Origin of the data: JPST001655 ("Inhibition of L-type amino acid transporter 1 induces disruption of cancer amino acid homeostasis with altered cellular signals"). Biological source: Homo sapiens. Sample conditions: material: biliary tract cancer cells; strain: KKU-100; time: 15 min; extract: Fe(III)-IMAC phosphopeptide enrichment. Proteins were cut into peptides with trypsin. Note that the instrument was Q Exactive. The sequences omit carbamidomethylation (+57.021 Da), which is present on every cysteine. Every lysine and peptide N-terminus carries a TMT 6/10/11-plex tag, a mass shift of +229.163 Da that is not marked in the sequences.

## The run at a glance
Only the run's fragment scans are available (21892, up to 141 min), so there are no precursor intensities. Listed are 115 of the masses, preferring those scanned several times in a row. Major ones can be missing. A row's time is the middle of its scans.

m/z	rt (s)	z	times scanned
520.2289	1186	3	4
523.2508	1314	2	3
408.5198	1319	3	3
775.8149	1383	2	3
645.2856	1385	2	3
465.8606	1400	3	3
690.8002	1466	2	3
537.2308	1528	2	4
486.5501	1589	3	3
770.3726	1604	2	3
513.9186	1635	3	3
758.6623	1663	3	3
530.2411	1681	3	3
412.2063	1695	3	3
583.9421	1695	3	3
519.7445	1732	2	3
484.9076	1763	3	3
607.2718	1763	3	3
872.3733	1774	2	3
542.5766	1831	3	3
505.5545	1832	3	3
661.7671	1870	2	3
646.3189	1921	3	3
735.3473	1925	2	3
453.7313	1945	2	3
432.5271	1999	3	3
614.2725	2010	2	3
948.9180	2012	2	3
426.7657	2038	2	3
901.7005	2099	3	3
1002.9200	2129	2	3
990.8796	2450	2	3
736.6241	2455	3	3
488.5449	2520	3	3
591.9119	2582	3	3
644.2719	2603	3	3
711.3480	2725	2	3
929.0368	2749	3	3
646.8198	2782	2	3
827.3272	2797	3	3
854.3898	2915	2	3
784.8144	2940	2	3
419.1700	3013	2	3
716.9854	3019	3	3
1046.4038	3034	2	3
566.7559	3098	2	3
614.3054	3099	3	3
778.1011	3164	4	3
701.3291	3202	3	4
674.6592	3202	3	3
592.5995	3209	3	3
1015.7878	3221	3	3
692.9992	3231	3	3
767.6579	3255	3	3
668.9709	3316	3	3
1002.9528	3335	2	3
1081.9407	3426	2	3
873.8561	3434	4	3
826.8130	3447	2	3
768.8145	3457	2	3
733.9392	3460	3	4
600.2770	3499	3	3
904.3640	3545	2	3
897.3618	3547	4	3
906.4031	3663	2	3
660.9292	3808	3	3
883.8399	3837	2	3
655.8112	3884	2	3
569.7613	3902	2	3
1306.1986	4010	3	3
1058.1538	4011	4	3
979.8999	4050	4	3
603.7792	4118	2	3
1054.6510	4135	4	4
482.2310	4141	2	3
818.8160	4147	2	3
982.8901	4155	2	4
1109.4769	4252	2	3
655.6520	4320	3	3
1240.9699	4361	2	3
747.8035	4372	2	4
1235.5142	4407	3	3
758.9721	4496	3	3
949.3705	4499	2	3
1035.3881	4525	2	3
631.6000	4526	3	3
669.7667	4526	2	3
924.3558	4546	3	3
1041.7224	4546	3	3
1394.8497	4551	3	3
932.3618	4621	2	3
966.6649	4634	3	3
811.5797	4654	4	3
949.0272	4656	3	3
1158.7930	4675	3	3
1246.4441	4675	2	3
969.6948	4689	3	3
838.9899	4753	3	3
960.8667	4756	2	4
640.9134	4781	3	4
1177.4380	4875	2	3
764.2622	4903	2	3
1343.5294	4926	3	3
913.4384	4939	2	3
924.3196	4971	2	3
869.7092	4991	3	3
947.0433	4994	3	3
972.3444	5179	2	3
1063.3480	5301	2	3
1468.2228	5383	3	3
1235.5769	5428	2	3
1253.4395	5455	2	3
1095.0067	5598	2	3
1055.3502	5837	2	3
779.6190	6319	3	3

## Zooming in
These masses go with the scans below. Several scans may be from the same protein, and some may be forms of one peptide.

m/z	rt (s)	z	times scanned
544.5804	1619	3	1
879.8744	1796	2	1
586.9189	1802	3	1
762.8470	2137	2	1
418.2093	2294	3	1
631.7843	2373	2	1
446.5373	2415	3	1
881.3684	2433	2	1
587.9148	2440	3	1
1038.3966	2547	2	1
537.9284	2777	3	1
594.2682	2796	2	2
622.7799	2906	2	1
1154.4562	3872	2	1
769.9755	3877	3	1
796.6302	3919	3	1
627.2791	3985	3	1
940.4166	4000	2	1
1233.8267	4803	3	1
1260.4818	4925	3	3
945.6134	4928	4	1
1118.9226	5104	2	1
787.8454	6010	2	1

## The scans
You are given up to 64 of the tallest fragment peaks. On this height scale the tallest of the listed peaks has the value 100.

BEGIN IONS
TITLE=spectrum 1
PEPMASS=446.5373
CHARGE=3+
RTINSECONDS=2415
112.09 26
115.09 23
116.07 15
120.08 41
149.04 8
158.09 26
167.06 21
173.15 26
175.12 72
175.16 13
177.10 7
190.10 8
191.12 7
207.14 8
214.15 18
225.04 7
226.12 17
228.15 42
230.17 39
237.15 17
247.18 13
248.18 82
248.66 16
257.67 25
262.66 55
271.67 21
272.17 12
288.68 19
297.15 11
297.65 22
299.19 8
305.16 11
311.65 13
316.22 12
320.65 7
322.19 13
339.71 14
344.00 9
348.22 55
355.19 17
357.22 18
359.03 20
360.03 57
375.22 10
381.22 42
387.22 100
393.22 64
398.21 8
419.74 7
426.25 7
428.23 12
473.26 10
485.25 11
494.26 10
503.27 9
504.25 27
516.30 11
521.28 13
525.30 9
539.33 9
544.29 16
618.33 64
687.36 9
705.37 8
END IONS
Peak annotations: 175.12 y_1 | 322.19 y_2 | 393.22 y_3 | 521.28 y_4 | 618.33 y_5 | 158.09 y_1-NH3 | 305.16 y_2-NH3 | 375.22 y_3-H2O | 503.27 y_4-H2O | 504.25 y_4-NH3 | 687.36 y_6-H3PO4 | 228.15 b_2-H3PO4^2+ | 311.65 b_3-H3PO4^2+ | 297.15 internal PQA | 112.09 Imm-R-NH3 | 120.08 Imm-F | 230.17 tag ion
Putative IDs:
1. S[Phospho]RS[Phospho]PQAFR | 0.99
Protein: E3 ubiquitin-protein ligase RBBP6 (RBBP6, Q7Z6E9)

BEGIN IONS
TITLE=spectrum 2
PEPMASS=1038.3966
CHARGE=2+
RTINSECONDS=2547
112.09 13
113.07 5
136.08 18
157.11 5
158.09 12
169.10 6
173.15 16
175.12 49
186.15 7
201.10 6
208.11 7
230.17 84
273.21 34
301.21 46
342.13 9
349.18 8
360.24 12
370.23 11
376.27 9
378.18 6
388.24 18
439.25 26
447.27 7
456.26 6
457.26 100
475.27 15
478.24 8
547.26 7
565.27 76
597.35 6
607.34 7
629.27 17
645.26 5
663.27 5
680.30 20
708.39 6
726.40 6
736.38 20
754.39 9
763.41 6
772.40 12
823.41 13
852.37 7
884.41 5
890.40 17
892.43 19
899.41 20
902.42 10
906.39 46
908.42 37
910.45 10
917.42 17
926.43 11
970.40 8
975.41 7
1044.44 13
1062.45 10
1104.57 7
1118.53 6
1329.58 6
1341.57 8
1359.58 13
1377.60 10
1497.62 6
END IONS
Peak annotations: 175.12 y_1 | 629.27 y_5 | 970.40 y_8 | 301.21 b_1 | 388.24 b_2 | 475.27 b_3 | 772.40 b_6 | 157.11 y_1-H2O | 158.09 y_1-NH3 | 478.24 y_4-CH4SO | 565.27 y_5-CH4SO | 680.30 y_6-CH4SO | 906.39 y_8-CH4SO | 370.23 b_2-H2O | 457.26 b_3-H2O | 754.39 b_6-H2O | 273.21 a_1 | 360.24 a_2 | 447.27 a_3 | 342.13 internal PED | 112.09 Imm-R-NH3 | 136.08 Imm-Y | 230.17 tag ion
Putative IDs:
1. ASSPAES[Phospho]S[Phospho]PEDSGYM[Oxidation]R | 0.60
2. ASS[Phospho]PAESS[Phospho]PEDSGYM[Oxidation]R | 0.25
3. ASS[Phospho]PAES[Phospho]SPEDSGYM[Oxidation]R | 0.05
The doubt is over which residue is modified.
Protein: Insulin receptor substrate 2 (IRS2, Q9Y4H2)

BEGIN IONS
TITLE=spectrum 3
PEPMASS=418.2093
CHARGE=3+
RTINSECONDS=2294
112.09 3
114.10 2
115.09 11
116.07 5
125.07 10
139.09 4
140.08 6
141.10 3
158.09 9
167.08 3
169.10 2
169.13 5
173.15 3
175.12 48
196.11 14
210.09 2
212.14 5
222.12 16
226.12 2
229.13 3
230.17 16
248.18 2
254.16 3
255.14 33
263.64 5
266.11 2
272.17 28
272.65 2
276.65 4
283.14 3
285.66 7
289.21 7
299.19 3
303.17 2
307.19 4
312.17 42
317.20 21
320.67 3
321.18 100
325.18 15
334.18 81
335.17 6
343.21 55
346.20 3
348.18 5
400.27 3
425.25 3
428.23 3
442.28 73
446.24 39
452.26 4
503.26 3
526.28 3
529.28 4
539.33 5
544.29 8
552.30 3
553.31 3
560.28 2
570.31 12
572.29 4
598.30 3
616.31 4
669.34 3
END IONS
Peak annotations: 175.12 y_1 | 272.17 y_2 | 343.21 y_3 | 442.28 y_4 | 539.33 y_5 | 317.20 b_1 | 446.24 b_2 | 158.09 y_1-NH3 | 254.16 y_2-H2O | 255.14 y_2-NH3 | 425.25 y_4-NH3 | 428.23 b_2-H2O | 529.28 b_3-H2O | 616.31 b_4-H3PO4 | 289.21 a_1 | 141.10 internal AP-CO | 169.10 internal AP | 112.09 Imm-R-NH3 | 230.17 tag ion
Putative IDs:
1. SETS[Phospho]PVAPR | 0.75
2. SET[Phospho]SPVAPR | 0.20
The doubt is over which residue is modified.
Protein: Rap guanine nucleotide exchange factor 2 (RAPGEF2, Q9Y4G8)

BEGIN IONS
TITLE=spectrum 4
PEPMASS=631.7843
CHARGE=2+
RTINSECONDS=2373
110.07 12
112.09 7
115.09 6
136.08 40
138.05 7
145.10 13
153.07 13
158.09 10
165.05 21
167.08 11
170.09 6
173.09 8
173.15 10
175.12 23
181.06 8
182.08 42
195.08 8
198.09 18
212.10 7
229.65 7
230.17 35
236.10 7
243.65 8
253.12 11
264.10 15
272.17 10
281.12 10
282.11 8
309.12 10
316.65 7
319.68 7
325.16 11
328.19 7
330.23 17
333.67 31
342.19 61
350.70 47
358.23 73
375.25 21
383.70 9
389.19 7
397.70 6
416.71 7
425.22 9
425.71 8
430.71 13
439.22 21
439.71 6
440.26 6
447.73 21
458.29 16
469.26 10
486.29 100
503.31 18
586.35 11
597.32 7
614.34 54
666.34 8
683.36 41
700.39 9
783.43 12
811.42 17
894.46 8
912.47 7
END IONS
Peak annotations: 182.08 y_1 | 253.12 y_2 | 358.23 b_1 | 486.29 b_2 | 614.34 b_3 | 469.26 b_2-NH3 | 597.32 b_3-NH3 | 683.36 b_4-H3PO4 | 811.42 b_5-H3PO4 | 912.47 b_6-H3PO4 | 330.23 a_1 | 458.29 a_2 | 586.35 a_3 | 145.10 internal TA-CO | 173.09 internal TA | 136.08 Imm-Y | 230.17 tag ion
Putative IDs:
1. QQQS[Phospho]QTAY | 0.98
Protein: Eukaryotic translation initiation factor 3 subunit C-like protein (EIF3CL, B5ME19) (or a close relative)

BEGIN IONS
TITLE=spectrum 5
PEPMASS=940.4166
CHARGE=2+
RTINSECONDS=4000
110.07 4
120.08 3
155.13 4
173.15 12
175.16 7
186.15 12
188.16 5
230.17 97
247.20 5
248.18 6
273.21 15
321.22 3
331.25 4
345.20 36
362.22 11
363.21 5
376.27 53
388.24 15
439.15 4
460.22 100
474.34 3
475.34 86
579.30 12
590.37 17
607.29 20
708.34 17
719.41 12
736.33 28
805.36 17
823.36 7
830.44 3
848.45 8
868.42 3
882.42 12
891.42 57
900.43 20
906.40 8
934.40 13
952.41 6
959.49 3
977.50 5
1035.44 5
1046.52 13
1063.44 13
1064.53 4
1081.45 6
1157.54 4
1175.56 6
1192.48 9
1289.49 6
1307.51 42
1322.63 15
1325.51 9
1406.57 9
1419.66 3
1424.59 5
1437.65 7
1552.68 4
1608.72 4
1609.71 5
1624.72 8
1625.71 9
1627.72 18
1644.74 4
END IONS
Peak annotations: 376.27 y_1 | 475.34 y_2 | 590.37 y_3 | 719.41 y_4 | 848.45 y_5 | 977.50 y_6 | 345.20 b_1 | 460.22 b_2 | 607.29 b_3 | 736.33 b_4 | 830.44 y_5-H2O | 959.49 y_6-H2O | 1046.52 y_7-H3PO4 | 1175.56 y_8-H3PO4 | 1322.63 y_9-H3PO4 | 1437.65 y_10-H3PO4 | 805.36 b_5-H3PO4 | 934.40 b_6-H3PO4 | 1063.44 b_7-H3PO4 | 1192.48 b_8-H3PO4 | 1307.51 b_9-H3PO4 | 1406.57 b_10-H3PO4 | 579.30 a_3 | 708.34 a_4 | 891.42 prec-H3PO4^2+ | 120.08 Imm-F | 230.17 tag ion
Putative IDs:
1. DDFES[Phospho]EEEDVK | 0.99
Protein: E3 ubiquitin-protein ligase RBBP6 (RBBP6, Q7Z6E9)

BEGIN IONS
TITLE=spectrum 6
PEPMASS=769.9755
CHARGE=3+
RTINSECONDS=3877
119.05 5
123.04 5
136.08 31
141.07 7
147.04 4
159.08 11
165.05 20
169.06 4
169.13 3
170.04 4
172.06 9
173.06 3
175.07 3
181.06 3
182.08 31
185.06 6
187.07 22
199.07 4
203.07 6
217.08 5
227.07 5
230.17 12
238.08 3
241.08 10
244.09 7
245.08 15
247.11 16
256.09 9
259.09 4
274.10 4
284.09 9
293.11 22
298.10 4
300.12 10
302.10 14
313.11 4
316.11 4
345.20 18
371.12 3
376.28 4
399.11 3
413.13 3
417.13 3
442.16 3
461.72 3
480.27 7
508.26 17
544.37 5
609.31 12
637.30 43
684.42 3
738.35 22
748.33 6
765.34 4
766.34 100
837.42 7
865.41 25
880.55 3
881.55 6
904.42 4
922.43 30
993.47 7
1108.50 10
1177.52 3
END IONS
Peak annotations: 182.08 y_1 | 345.20 b_1 | 508.26 b_2 | 637.30 b_3 | 766.34 b_4 | 865.41 b_5 | 922.43 b_6 | 993.47 b_7 | 1108.50 b_8 | 293.11 y_2-H2O | 748.33 b_4-H2O | 904.42 b_6-H2O | 1177.52 b_9-H2O | 480.27 a_2 | 609.31 a_3 | 738.35 a_4 | 837.42 a_5 | 141.07 internal SA-H2O | 159.08 internal SA | 173.06 internal DG | 175.07 internal DS-CO | 185.06 internal DS-H2O | 187.07 internal AD | 203.07 internal DS | 217.08 internal ED-CO | 227.07 internal ED-H2O | 241.08 internal EE-H2O | 244.09 internal GAD | 245.08 internal ED | 256.09 internal ADS-H2O | 259.09 internal EE | 274.10 internal ADS | 284.09 internal DGE-H2O | 298.10 internal EGE-H2O | 302.10 internal DGE | 316.11 internal EGE | 417.13 internal DGED | 136.08 Imm-Y | 230.17 tag ion
Putative IDs:
1. DYEEVGADSADGEDEGEEY | 0.99
Protein: Tubulin alpha-1C chain (TUBA1C, Q9BQE3)

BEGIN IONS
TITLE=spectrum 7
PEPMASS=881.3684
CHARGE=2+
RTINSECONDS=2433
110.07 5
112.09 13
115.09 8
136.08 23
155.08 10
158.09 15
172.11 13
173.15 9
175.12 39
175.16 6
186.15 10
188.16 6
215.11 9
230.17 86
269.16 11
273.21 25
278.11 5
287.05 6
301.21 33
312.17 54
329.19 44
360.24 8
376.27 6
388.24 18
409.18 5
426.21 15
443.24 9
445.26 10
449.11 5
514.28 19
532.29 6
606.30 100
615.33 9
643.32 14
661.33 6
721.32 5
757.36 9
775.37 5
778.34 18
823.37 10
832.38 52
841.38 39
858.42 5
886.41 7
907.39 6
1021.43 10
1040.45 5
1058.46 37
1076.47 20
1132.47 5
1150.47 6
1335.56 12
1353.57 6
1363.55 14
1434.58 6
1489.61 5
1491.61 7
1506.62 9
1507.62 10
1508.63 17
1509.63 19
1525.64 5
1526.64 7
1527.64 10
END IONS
Peak annotations: 175.12 y_1 | 329.19 y_3 | 443.24 y_4 | 606.30 y_5 | 721.32 y_6 | 778.34 y_7 | 907.39 y_8 | 1021.43 y_9 | 1150.47 y_10 | 301.21 b_1 | 388.24 b_2 | 445.26 b_3 | 158.09 y_1-NH3 | 215.11 y_2-NH3 | 312.17 y_3-NH3 | 426.21 y_4-NH3 | 1132.47 y_10-H2O | 1363.55 y_13-H3PO4 | 514.28 b_4-H3PO4 | 643.32 b_5-H3PO4 | 757.36 b_6-H3PO4 | 886.41 b_7-H3PO4 | 1058.46 b_9-H3PO4 | 1335.56 b_11-H3PO4 | 273.21 a_1 | 360.24 a_2 | 832.38 prec-H3PO4^2+ | 155.08 internal PG | 278.11 internal YN | 112.09 Imm-R-NH3 | 136.08 Imm-Y | 230.17 tag ion
Putative IDs:
1. ASGS[Phospho]ENEGDYNPGR | 0.99
Protein: DNA topoisomerase 2-beta (TOP2B, Q02880)

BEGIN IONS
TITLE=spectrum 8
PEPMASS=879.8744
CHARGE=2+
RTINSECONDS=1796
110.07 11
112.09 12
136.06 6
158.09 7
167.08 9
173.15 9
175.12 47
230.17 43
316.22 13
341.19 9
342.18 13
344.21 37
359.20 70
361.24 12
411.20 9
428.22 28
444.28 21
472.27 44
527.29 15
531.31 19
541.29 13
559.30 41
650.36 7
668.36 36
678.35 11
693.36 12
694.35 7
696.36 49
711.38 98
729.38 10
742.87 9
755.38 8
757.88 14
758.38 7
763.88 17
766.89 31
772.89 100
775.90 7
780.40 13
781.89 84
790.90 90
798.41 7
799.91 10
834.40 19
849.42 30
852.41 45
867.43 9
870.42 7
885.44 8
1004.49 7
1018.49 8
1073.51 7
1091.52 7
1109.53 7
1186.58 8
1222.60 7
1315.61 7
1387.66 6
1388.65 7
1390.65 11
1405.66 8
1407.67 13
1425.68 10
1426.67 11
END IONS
Peak annotations: 175.12 y_1 | 359.20 y_3 | 344.21 b_1 | 472.27 b_2 | 559.30 b_3 | 696.36 b_4 | 158.09 y_1-NH3 | 341.19 y_3-H2O | 342.18 y_3-NH3 | 428.22 y_4-H3PO4 | 527.29 y_5-H3PO4 | 711.38 y_7-H3PO4 | 541.29 b_3-H2O | 678.35 b_4-H2O | 852.41 b_6-H3PO4 | 316.22 a_1 | 444.28 a_2 | 531.31 a_3 | 668.36 a_4 | 110.07 Imm-H | 112.09 Imm-R-NH3 | 230.17 tag ion
Putative IDs:
1. NQSHSS[Phospho]PSVS[Phospho]PSR | 0.50
2. NQSHS[Phospho]SPSVS[Phospho]PSR | 0.45
The doubt is over which residue is modified.
Protein: E3 ubiquitin-protein ligase RBBP6 (RBBP6, Q7Z6E9)

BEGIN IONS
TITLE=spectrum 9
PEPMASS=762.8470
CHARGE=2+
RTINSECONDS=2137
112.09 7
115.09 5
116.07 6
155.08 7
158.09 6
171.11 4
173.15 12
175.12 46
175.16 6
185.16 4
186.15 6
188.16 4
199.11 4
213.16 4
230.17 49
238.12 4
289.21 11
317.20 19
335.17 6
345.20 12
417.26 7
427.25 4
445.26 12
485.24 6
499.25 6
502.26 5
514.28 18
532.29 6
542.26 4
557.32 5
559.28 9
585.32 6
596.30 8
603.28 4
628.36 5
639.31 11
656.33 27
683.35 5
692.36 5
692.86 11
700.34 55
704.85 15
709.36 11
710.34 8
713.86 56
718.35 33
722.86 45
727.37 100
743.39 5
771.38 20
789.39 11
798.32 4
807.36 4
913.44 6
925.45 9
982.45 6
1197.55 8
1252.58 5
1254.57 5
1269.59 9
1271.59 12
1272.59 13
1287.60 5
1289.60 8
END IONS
Peak annotations: 175.12 y_1 | 502.26 y_4 | 559.28 y_5 | 656.33 y_6 | 727.37 y_7 | 913.44 y_9 | 317.20 b_1 | 445.26 b_2 | 798.32 b_5 | 158.09 y_1-NH3 | 485.24 y_4-NH3 | 542.26 y_5-NH3 | 639.31 y_6-NH3 | 709.36 y_7-H2O | 710.34 y_7-NH3 | 982.45 y_10-H3PO4 | 427.25 b_2-H2O | 514.28 b_3-H3PO4 | 585.32 b_4-H3PO4 | 700.34 b_5-H3PO4 | 771.38 b_6-H3PO4 | 925.45 b_8-H3PO4 | 289.21 a_1 | 417.26 a_2 | 713.86 prec-H3PO4^2+ | 155.08 internal PG | 171.11 internal PT-CO | 199.11 internal PT | 112.09 Imm-R-NH3 | 230.17 tag ion
Putative IDs:
1. SQS[Phospho]ADAPGPTER | 0.99
Protein: Homer protein homolog 3 (HOMER3, Q9NSC5)

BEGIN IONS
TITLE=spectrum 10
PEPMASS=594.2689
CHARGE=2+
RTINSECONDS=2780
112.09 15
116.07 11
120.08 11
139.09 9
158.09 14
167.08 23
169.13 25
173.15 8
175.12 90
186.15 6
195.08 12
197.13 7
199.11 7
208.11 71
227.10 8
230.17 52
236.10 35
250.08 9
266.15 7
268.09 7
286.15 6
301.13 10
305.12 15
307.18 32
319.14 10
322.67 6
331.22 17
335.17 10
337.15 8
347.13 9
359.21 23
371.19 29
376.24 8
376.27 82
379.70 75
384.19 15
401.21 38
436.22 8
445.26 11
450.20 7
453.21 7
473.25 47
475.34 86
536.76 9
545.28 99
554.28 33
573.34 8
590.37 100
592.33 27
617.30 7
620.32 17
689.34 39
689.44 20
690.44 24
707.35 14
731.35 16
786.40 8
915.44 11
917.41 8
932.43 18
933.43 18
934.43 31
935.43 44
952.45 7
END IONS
Peak annotations: 175.12 y_1 | 401.21 y_3 | 359.21 b_1 | 473.25 b_2 | 620.32 b_3 | 158.09 y_1-NH3 | 286.15 y_2-H2O | 384.19 y_3-NH3 | 617.30 y_5-H3PO4 | 731.35 y_6-H3PO4 | 689.34 b_4-H3PO4 | 786.40 b_5-H3PO4 | 915.44 b_6-H3PO4 | 331.22 a_1 | 445.26 a_2 | 592.33 a_3 | 545.28 prec-H3PO4^2+ | 112.09 Imm-R-NH3 | 120.08 Imm-F | 230.17 tag ion
Putative IDs:
1. ENFS[Phospho]PER | 0.99
Protein: E3 ubiquitin-protein ligase RBBP6 (RBBP6, Q7Z6E9)

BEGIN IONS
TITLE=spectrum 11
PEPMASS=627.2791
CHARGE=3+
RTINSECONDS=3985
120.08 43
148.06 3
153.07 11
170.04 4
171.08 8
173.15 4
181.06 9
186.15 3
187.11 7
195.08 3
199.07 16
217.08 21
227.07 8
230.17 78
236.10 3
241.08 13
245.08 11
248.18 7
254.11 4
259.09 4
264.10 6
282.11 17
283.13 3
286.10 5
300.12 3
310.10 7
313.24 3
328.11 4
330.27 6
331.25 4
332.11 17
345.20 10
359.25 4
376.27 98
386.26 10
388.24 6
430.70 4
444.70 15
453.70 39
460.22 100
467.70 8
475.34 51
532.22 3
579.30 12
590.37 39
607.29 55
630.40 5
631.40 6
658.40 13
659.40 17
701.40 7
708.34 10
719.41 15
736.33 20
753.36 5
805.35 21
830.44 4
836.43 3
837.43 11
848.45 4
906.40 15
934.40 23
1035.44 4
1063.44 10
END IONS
Same neutral mass as scan 5, at another charge and at about the same time. The peaks in common include scan 5's b_2, b_3, b_4, y_1, y_2, y_3, y_4 and y_5.
Peak annotations: 376.27 y_1 | 475.34 y_2 | 590.37 y_3 | 719.41 y_4 | 848.45 y_5 | 345.20 b_1 | 460.22 b_2 | 607.29 b_3 | 736.33 b_4 | 359.25 y_1-NH3 | 701.40 y_4-H2O | 830.44 y_5-H2O | 805.35 b_5-H3PO4 | 934.40 b_6-H3PO4 | 1063.44 b_7-H3PO4 | 579.30 a_3 | 708.34 a_4 | 217.08 internal ED-CO | 227.07 internal ED-H2O | 241.08 internal EE-H2O | 245.08 internal ED | 259.09 internal EE | 120.08 Imm-F | 230.17 tag ion
Putative IDs:
1. DDFES[Phospho]EEEDVK | 0.99
Protein: E3 ubiquitin-protein ligase RBBP6 (RBBP6, Q7Z6E9)

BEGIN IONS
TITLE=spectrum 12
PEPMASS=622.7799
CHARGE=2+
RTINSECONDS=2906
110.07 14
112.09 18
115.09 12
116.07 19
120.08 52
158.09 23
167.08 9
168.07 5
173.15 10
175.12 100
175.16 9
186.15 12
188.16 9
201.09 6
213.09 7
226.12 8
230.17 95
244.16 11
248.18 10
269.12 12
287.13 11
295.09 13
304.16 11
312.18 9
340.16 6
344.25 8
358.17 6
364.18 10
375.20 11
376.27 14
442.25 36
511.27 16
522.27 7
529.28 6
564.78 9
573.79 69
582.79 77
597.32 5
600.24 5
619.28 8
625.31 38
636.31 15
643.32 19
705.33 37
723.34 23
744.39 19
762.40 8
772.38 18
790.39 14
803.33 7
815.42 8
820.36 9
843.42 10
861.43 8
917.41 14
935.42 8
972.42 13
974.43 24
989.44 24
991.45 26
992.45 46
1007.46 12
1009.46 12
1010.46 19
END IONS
Peak annotations: 175.12 y_1 | 304.16 y_2 | 375.20 y_3 | 522.27 y_4 | 636.31 y_5 | 442.25 b_2 | 158.09 y_1-NH3 | 287.13 y_2-NH3 | 358.17 y_3-NH3 | 619.28 y_5-NH3 | 705.33 y_6-H3PO4 | 820.36 y_7-H3PO4 | 511.27 b_3-H3PO4 | 625.31 b_4-H3PO4 | 772.38 b_5-H3PO4 | 843.42 b_6-H3PO4 | 573.79 prec-H3PO4^2+ | 112.09 Imm-R-NH3 | 120.08 Imm-F | 230.17 tag ion
Putative IDs:
1. PDS[Phospho]NFAER | 0.99
Protein: 2-hydroxyacyl-CoA lyase 1 (HACL1, Q9UJ83)

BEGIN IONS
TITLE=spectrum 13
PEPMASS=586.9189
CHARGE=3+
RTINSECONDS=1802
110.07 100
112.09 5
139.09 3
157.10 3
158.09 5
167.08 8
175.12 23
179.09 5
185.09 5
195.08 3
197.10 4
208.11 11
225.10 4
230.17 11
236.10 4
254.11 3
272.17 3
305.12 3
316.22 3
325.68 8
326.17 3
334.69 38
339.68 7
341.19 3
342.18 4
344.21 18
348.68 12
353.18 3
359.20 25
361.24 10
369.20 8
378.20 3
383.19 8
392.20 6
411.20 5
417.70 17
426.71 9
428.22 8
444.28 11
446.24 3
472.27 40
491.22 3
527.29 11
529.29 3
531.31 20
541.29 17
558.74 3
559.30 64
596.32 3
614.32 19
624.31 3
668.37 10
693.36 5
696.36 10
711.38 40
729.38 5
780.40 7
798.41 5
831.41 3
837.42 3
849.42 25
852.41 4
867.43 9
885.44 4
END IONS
Peak annotations: 175.12 y_1 | 359.20 y_3 | 344.21 b_1 | 472.27 b_2 | 559.30 b_3 | 696.36 b_4 | 348.68 b_4^2+ | 158.09 y_1-NH3 | 341.19 y_3-H2O | 342.18 y_3-NH3 | 428.22 y_4-H3PO4 | 527.29 y_5-H3PO4 | 614.32 y_6-H3PO4 | 711.38 y_7-H3PO4 | 798.41 y_8-H3PO4 | 541.29 b_3-H2O | 339.68 b_4-H2O^2+ | 383.19 b_5-H3PO4^2+ | 852.41 b_6-H3PO4 | 426.71 b_6-H3PO4^2+ | 558.74 b_8-H2O^2+ | 316.22 a_1 | 444.28 a_2 | 531.31 a_3 | 668.37 a_4 | 157.10 internal SP-CO | 167.08 internal SP-H2O | 185.09 internal SP | 197.10 internal SH-CO | 225.10 internal SH | 110.07 Imm-H | 112.09 Imm-R-NH3 | 230.17 tag ion
Putative IDs:
1. NQSHS[Phospho]SPSVS[Phospho]PSR | 0.70
2. NQSHS[Phospho]SPS[Phospho]VSPSR | 0.15
3. NQSHSS[Phospho]PSVS[Phospho]PSR | 0.10
The doubt is over which residue is modified.
Protein: E3 ubiquitin-protein ligase RBBP6 (RBBP6, Q7Z6E9)

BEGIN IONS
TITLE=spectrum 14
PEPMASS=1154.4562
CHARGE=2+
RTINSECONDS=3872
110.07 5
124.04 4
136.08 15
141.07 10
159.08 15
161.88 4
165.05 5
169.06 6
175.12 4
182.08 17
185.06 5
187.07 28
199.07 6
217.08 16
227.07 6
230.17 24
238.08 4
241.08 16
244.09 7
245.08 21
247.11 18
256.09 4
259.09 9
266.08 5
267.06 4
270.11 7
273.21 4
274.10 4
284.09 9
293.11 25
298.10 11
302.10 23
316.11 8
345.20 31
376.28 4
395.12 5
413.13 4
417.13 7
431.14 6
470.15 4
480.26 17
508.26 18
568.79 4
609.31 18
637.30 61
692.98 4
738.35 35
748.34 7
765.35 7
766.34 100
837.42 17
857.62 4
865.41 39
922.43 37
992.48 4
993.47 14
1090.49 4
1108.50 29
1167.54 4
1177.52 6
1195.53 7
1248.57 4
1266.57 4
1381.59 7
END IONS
Same neutral mass as scan 6, at another charge and at about the same time. Recurring here: that scan's b_2, b_3, b_4, b_5, b_6, b_7, b_8 and y_1.
Peak annotations: 182.08 y_1 | 345.20 b_1 | 508.26 b_2 | 637.30 b_3 | 766.34 b_4 | 865.41 b_5 | 922.43 b_6 | 993.47 b_7 | 1108.50 b_8 | 1195.53 b_9 | 1266.57 b_10 | 1381.59 b_11 | 293.11 y_2-H2O | 748.34 b_4-H2O | 1090.49 b_8-H2O | 1177.52 b_9-H2O | 1248.57 b_10-H2O | 480.26 a_2 | 609.31 a_3 | 738.35 a_4 | 837.42 a_5 | 141.07 internal SA-H2O | 159.08 internal SA | 187.07 internal AD | 217.08 internal ED-CO | 227.07 internal ED-H2O | 241.08 internal EE-H2O | 244.09 internal GAD | 245.08 internal ED | 256.09 internal ADS-H2O | 259.09 internal EE | 274.10 internal ADS | 284.09 internal DGE-H2O | 298.10 internal EGE-H2O | 302.10 internal DGE | 316.11 internal EGE | 417.13 internal DGED | 431.14 internal GEDE | 136.08 Imm-Y | 230.17 tag ion
Putative IDs:
1. DYEEVGADSADGEDEGEEY | 0.99
Protein: Tubulin alpha-1C chain (TUBA1C, Q9BQE3)

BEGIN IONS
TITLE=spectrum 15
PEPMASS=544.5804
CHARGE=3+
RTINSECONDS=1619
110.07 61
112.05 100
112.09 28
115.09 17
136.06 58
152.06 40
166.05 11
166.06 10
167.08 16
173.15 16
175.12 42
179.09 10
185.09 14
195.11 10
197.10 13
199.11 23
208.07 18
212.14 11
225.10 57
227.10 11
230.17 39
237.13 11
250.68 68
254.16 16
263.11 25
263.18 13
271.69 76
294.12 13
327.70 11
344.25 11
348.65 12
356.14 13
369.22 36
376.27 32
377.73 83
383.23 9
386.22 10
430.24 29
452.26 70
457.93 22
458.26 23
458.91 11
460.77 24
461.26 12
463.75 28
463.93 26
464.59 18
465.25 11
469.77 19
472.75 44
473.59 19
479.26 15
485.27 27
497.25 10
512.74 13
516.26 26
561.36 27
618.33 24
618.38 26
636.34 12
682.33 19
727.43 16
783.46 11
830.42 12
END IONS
Peak annotations: nothing assigned
Putative IDs: no reliable match

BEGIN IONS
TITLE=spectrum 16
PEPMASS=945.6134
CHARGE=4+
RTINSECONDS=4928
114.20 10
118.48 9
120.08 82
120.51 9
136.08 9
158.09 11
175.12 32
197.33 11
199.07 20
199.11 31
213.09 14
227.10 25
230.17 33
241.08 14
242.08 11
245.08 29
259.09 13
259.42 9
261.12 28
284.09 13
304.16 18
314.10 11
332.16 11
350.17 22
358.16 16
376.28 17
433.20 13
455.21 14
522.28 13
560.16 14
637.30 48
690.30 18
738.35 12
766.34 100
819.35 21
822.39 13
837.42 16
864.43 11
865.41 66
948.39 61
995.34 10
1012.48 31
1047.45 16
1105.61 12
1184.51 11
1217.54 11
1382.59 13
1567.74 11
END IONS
Peak annotations: 175.12 y_1 | 304.16 y_2 | 433.20 y_3 | 690.30 y_5 | 819.35 y_6 | 948.39 y_7 | 1047.45 y_8 | 522.28 b_2 | 637.30 b_3 | 766.34 b_4 | 865.41 b_5 | 1012.48 b_6 | 158.09 y_1-NH3 | 1382.59 b_10-H3PO4 | 738.35 a_4 | 837.42 a_5 | 199.11 internal EP-CO | 227.10 internal EP | 241.08 internal EE-H2O | 245.08 internal ED | 259.09 internal EE | 358.16 internal ELD | 455.21 internal PELD | 120.08 Imm-F | 136.08 Imm-Y | 230.17 tag ion
Putative IDs:
1. YEDEVFGDS[Phospho]EPELDEES[Phospho]EDEVEEEQEER | 0.99
Protein: Ras GTPase-activating protein-binding protein 2 (G3BP2, Q9UN86)

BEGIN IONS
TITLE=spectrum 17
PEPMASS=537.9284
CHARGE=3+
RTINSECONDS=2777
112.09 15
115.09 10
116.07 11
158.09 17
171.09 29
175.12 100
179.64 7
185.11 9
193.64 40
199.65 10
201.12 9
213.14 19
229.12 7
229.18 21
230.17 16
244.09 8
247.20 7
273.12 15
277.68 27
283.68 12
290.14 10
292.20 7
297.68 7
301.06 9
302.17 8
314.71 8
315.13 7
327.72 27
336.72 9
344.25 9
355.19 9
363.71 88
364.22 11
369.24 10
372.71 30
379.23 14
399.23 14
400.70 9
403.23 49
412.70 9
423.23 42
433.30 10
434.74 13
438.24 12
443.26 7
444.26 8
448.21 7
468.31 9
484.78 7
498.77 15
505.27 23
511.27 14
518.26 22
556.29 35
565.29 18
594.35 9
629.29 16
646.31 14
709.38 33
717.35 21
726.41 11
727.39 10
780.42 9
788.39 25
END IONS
Peak annotations: 175.12 y_1 | 290.14 y_2 | 403.23 y_3 | 518.26 y_4 | 646.31 y_5 | 717.35 y_6 | 788.39 y_7 | 193.64 b_1^2+ | 412.70 b_5^2+ | 448.21 b_6^2+ | 158.09 y_1-NH3 | 273.12 y_2-NH3 | 629.29 y_5-NH3 | 468.31 b_2-NH3 | 277.68 b_3-H3PO4^2+ | 726.41 b_5-H3PO4 | 363.71 b_5-H3PO4^2+ | 399.23 b_6-H3PO4^2+ | 434.74 b_7-H3PO4^2+ | 498.77 b_8-H3PO4^2+ | 556.29 b_9-H3PO4^2+ | 505.27 prec-H3PO4^3+ | 201.12 internal DL-CO | 229.12 internal DL | 244.09 internal QD | 315.13 internal AQD | 112.09 Imm-R-NH3 | 230.17 tag ion
Putative IDs:
1. RVS[Phospho]GDAAQDLDR | 0.99
Protein: Insulin receptor substrate 2 (IRS2, Q9Y4H2)

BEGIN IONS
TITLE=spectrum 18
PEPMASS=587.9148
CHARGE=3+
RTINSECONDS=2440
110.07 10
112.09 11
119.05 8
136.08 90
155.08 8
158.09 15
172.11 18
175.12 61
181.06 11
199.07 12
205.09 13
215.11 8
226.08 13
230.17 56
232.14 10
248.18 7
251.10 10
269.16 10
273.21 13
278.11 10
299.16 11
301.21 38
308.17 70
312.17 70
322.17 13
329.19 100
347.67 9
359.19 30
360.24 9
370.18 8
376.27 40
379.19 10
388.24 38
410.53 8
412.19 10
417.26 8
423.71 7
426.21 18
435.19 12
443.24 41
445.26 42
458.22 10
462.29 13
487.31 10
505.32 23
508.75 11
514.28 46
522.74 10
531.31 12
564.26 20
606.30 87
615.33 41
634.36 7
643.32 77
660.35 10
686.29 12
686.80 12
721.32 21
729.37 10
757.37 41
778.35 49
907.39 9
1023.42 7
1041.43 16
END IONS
Same neutral mass as scan 7, at another charge and at about the same time. Recurring here: scan 7's b_3, y_1, y_3, y_4, y_5, y_6, y_7 and y_8.
Peak annotations: 175.12 y_1 | 232.14 y_2 | 329.19 y_3 | 443.24 y_4 | 606.30 y_5 | 721.32 y_6 | 778.35 y_7 | 907.39 y_8 | 301.21 b_1 | 388.24 b_2 | 445.26 b_3 | 158.09 y_1-NH3 | 215.11 y_2-NH3 | 312.17 y_3-NH3 | 426.21 y_4-NH3 | 514.28 b_4-H3PO4 | 643.32 b_5-H3PO4 | 757.37 b_6-H3PO4 | 273.21 a_1 | 360.24 a_2 | 417.26 a_3 | 155.08 internal PG | 278.11 internal YN | 112.09 Imm-R-NH3 | 136.08 Imm-Y | 230.17 tag ion
Putative IDs:
1. ASGS[Phospho]ENEGDYNPGR | 0.99
Protein: DNA topoisomerase 2-beta (TOP2B, Q02880)

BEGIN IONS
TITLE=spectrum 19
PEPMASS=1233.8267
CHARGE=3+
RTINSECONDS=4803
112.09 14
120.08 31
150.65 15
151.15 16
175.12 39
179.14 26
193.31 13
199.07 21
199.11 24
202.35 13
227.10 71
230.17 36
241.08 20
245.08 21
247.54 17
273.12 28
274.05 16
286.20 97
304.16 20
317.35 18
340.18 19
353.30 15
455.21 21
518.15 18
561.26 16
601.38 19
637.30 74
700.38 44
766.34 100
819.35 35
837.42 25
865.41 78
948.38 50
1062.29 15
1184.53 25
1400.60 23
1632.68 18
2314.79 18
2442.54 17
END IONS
Compared with scan 16, this peptide measures about 79.97 Da lighter. Shared peaks include that scan's b_3, b_4, b_5, y_1, y_2, y_6 and y_7.
Peak annotations: 175.12 y_1 | 304.16 y_2 | 561.26 y_4 | 819.35 y_6 | 948.38 y_7 | 637.30 b_3 | 766.34 b_4 | 865.41 b_5 | 1184.53 b_8 | 1400.60 b_10 | 199.11 internal EP-CO | 227.10 internal EP | 245.08 internal ED | 340.18 internal PEL | 455.21 internal PELD | 112.09 Imm-R-NH3 | 120.08 Imm-F | 230.17 tag ion
Putative IDs:
1. YEDEVFGDSEPELDEES[Phospho]EDEVEEEQEER | 0.85
2. other | 0.15
Protein: Ras GTPase-activating protein-binding protein 2 (G3BP2, Q9UN86)

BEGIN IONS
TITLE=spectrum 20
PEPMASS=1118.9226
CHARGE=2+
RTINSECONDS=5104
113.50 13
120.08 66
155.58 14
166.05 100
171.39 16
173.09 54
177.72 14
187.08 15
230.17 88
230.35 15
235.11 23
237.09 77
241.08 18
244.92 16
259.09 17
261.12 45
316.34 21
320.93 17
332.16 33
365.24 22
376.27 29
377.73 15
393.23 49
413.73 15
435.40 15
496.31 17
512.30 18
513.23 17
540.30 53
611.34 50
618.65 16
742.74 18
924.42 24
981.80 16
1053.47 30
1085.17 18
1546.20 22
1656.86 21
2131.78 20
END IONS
Peak annotations: 166.05 y_1 | 237.09 y_2 | 393.23 b_1 | 540.30 b_2 | 611.34 b_3 | 173.09 y_2-CH4SO | 924.42 b_6-H3PO4 | 1053.47 b_7-H3PO4 | 365.24 a_1 | 512.30 a_2 | 241.08 internal EE-H2O | 259.09 internal EE | 120.08 Imm-F | 230.17 tag ion
Putative IDs:
1. YFAES[Phospho]DEEEDDVDFAM[Oxidation] | 0.90
Protein: DNA topoisomerase 2-beta (TOP2B, Q02880)

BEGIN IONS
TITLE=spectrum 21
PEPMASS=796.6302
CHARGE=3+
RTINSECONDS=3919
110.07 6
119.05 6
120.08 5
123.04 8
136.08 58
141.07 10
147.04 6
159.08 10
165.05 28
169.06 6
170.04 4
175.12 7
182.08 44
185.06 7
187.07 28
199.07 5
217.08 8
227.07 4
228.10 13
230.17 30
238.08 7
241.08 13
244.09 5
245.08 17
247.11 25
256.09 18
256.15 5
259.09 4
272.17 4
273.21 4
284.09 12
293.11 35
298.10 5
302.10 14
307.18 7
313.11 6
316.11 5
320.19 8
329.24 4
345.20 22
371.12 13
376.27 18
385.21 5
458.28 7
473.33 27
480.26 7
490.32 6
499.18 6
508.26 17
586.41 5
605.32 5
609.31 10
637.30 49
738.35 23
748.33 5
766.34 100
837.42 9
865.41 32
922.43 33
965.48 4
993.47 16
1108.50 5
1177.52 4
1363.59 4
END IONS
Compared with scan 6, the neutral mass is about 79.96 Da heavier. Recurring here: scan 6's b_2, b_3, b_4, b_5, b_6, b_7, b_8 and y_1.
Peak annotations: 182.08 y_1 | 345.20 b_1 | 508.26 b_2 | 637.30 b_3 | 766.34 b_4 | 865.41 b_5 | 922.43 b_6 | 993.47 b_7 | 1108.50 b_8 | 293.11 y_2-H2O | 748.33 b_4-H2O | 1177.52 b_9-H3PO4 | 1363.59 b_11-H3PO4 | 480.26 a_2 | 609.31 a_3 | 738.35 a_4 | 837.42 a_5 | 965.48 a_7 | 159.08 internal AD-CO | 187.07 internal AD | 217.08 internal ED-CO | 227.07 internal ED-H2O | 241.08 internal EE-H2O | 244.09 internal GAD | 245.08 internal ED | 259.09 internal EE | 284.09 internal DGE-H2O | 298.10 internal EGE-H2O | 302.10 internal DGE | 316.11 internal EGE | 136.08 Imm-Y | 230.17 tag ion
Putative IDs:
1. DYEEVGADS[Phospho]ADGEDEGEEY | 0.99
Protein: Tubulin alpha-1C chain (TUBA1C, Q9BQE3)

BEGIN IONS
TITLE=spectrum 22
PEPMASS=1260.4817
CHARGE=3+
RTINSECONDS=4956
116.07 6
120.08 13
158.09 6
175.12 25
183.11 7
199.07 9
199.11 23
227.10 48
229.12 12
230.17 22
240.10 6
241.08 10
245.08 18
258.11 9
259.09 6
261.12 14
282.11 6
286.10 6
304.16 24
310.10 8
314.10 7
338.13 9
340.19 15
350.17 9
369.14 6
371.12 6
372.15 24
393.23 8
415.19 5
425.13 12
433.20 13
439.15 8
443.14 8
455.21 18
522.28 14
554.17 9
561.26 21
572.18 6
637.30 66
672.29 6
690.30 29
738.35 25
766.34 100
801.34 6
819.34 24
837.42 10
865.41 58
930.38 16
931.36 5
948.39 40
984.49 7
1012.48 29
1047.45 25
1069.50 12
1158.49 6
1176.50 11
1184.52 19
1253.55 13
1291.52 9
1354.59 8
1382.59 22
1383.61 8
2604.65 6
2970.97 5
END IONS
Same neutral mass as scan 16, in a different charge state and at about the same time. The peaks in common include that scan's b_6, y_1, y_2, y_3, y_5, y_6, y_7 and y_8.
Peak annotations: 175.12 y_1 | 304.16 y_2 | 433.20 y_3 | 561.26 y_4 | 690.30 y_5 | 819.34 y_6 | 948.39 y_7 | 1047.45 y_8 | 1176.50 y_9 | 1291.52 y_10 | 393.23 b_1 | 522.28 b_2 | 637.30 b_3 | 766.34 b_4 | 865.41 b_5 | 1012.48 b_6 | 1069.50 b_7 | 1184.52 b_8 | 158.09 y_1-NH3 | 415.19 y_3-H2O | 672.29 y_5-H2O | 801.34 y_6-H2O | 930.38 y_7-H2O | 931.36 y_7-NH3 | 1158.49 y_9-H2O | 1253.55 b_9-H3PO4 | 1382.59 b_10-H3PO4 | 738.35 a_4 | 837.42 a_5 | 984.49 a_6 | 199.11 internal EP-CO | 227.10 internal EP | 229.12 internal EV | 240.10 internal EQ-H2O | 241.08 internal EE-H2O | 245.08 internal ED | 258.11 internal EQ | 259.09 internal EE | 340.19 internal PEL | 455.21 internal PELD | 120.08 Imm-F | 230.17 tag ion
Putative IDs:
1. YEDEVFGDS[Phospho]EPELDEES[Phospho]EDEVEEEQEER | 0.99
Protein: Ras GTPase-activating protein-binding protein 2 (G3BP2, Q9UN86)

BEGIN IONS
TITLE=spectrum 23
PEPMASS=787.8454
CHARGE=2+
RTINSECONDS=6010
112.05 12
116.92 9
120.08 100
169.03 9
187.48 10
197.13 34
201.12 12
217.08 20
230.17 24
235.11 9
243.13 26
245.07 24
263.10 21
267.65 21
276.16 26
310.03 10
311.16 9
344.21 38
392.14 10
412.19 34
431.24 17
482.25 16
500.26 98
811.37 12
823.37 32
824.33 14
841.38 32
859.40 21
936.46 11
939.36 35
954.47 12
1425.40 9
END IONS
Peak annotations: 344.21 b_1 | 431.24 b_2 | 824.33 b_5 | 939.36 b_6 | 243.13 y_2-H2O | 500.26 b_3-H3PO4 | 841.38 b_6-H3PO4 | 954.47 b_7-H3PO4 | 217.08 internal ED-CO | 235.11 internal FD-CO | 245.07 internal ED | 263.10 internal FD | 392.14 internal FDE | 120.08 Imm-F | 230.17 tag ion
Putative IDs:
1. NSS[Phospho]PEDLFDEI | 0.98
Protein: DNA repair protein XRCC4 (XRCC4, Q13426)

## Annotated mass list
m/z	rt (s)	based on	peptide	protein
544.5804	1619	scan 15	unknown	-
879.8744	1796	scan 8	NQSHSS[Phospho]PSVS[Phospho]PSR (site uncertain)	RBBP6
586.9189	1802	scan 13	NQSHS[Phospho]SPSVS[Phospho]PSR (site uncertain)	RBBP6
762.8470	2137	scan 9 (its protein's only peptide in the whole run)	SQS[Phospho]ADAPGPTER	HOMER3 (rests on one peptide)
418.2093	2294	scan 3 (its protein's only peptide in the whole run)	SETS[Phospho]PVAPR (site uncertain)	RAPGEF2 (rests on one peptide)
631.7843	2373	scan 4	QQQS[Phospho]QTAY	EIF3CL (or a close relative)
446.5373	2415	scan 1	S[Phospho]RS[Phospho]PQAFR	RBBP6
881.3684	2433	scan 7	ASGS[Phospho]ENEGDYNPGR	TOP2B
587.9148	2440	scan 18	ASGS[Phospho]ENEGDYNPGR	TOP2B
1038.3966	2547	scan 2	ASSPAES[Phospho]S[Phospho]PEDSGYM[Oxidation]R (site uncertain)	IRS2
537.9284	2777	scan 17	RVS[Phospho]GDAAQDLDR	IRS2
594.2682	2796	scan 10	ENFS[Phospho]PER	RBBP6
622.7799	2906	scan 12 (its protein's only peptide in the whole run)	PDS[Phospho]NFAER	HACL1 (rests on one peptide)
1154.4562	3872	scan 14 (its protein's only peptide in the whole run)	DYEEVGADSADGEDEGEEY	TUBA1C (rests on one peptide)
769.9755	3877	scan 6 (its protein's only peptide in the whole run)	DYEEVGADSADGEDEGEEY	TUBA1C (rests on one peptide)
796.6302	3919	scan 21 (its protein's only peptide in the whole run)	DYEEVGADS[Phospho]ADGEDEGEEY	TUBA1C (rests on one peptide)
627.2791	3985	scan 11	DDFES[Phospho]EEEDVK	RBBP6
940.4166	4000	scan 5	DDFES[Phospho]EEEDVK	RBBP6
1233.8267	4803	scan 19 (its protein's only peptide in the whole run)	YEDEVFGDSEPELDEES[Phospho]EDEVEEEQEER	G3BP2 (rests on one peptide)
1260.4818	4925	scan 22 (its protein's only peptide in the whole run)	YEDEVFGDS[Phospho]EPELDEES[Phospho]EDEVEEEQEER	G3BP2 (rests on one peptide)
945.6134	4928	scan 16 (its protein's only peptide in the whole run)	YEDEVFGDS[Phospho]EPELDEES[Phospho]EDEVEEEQEER	G3BP2 (rests on one peptide)
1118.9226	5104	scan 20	YFAES[Phospho]DEEEDDVDFAM[Oxidation]	TOP2B
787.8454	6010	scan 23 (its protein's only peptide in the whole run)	NSS[Phospho]PEDLFDEI	XRCC4 (rests on one peptide)

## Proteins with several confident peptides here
- Scans 1, 5, 8, 10, 11 and 13: 4 peptides of E3 ubiquitin-protein ligase RBBP6 (RBBP6, Q7Z6E9). These scans cover residues 770-777, 858-864, 1324-1334 and 1690-1702 of its 1792 residues.
- Scans 2 and 17: 2 peptides of Insulin receptor substrate 2 (IRS2, Q9Y4H2). These scans cover residues 558-569 and 729-744 of its 1338 residues.
- Scans 7, 18 and 20: 2 peptides of DNA topoisomerase 2-beta (TOP2B, Q02880). These scans cover residues 1549-1562 and 1609-1624 of its 1626 residues.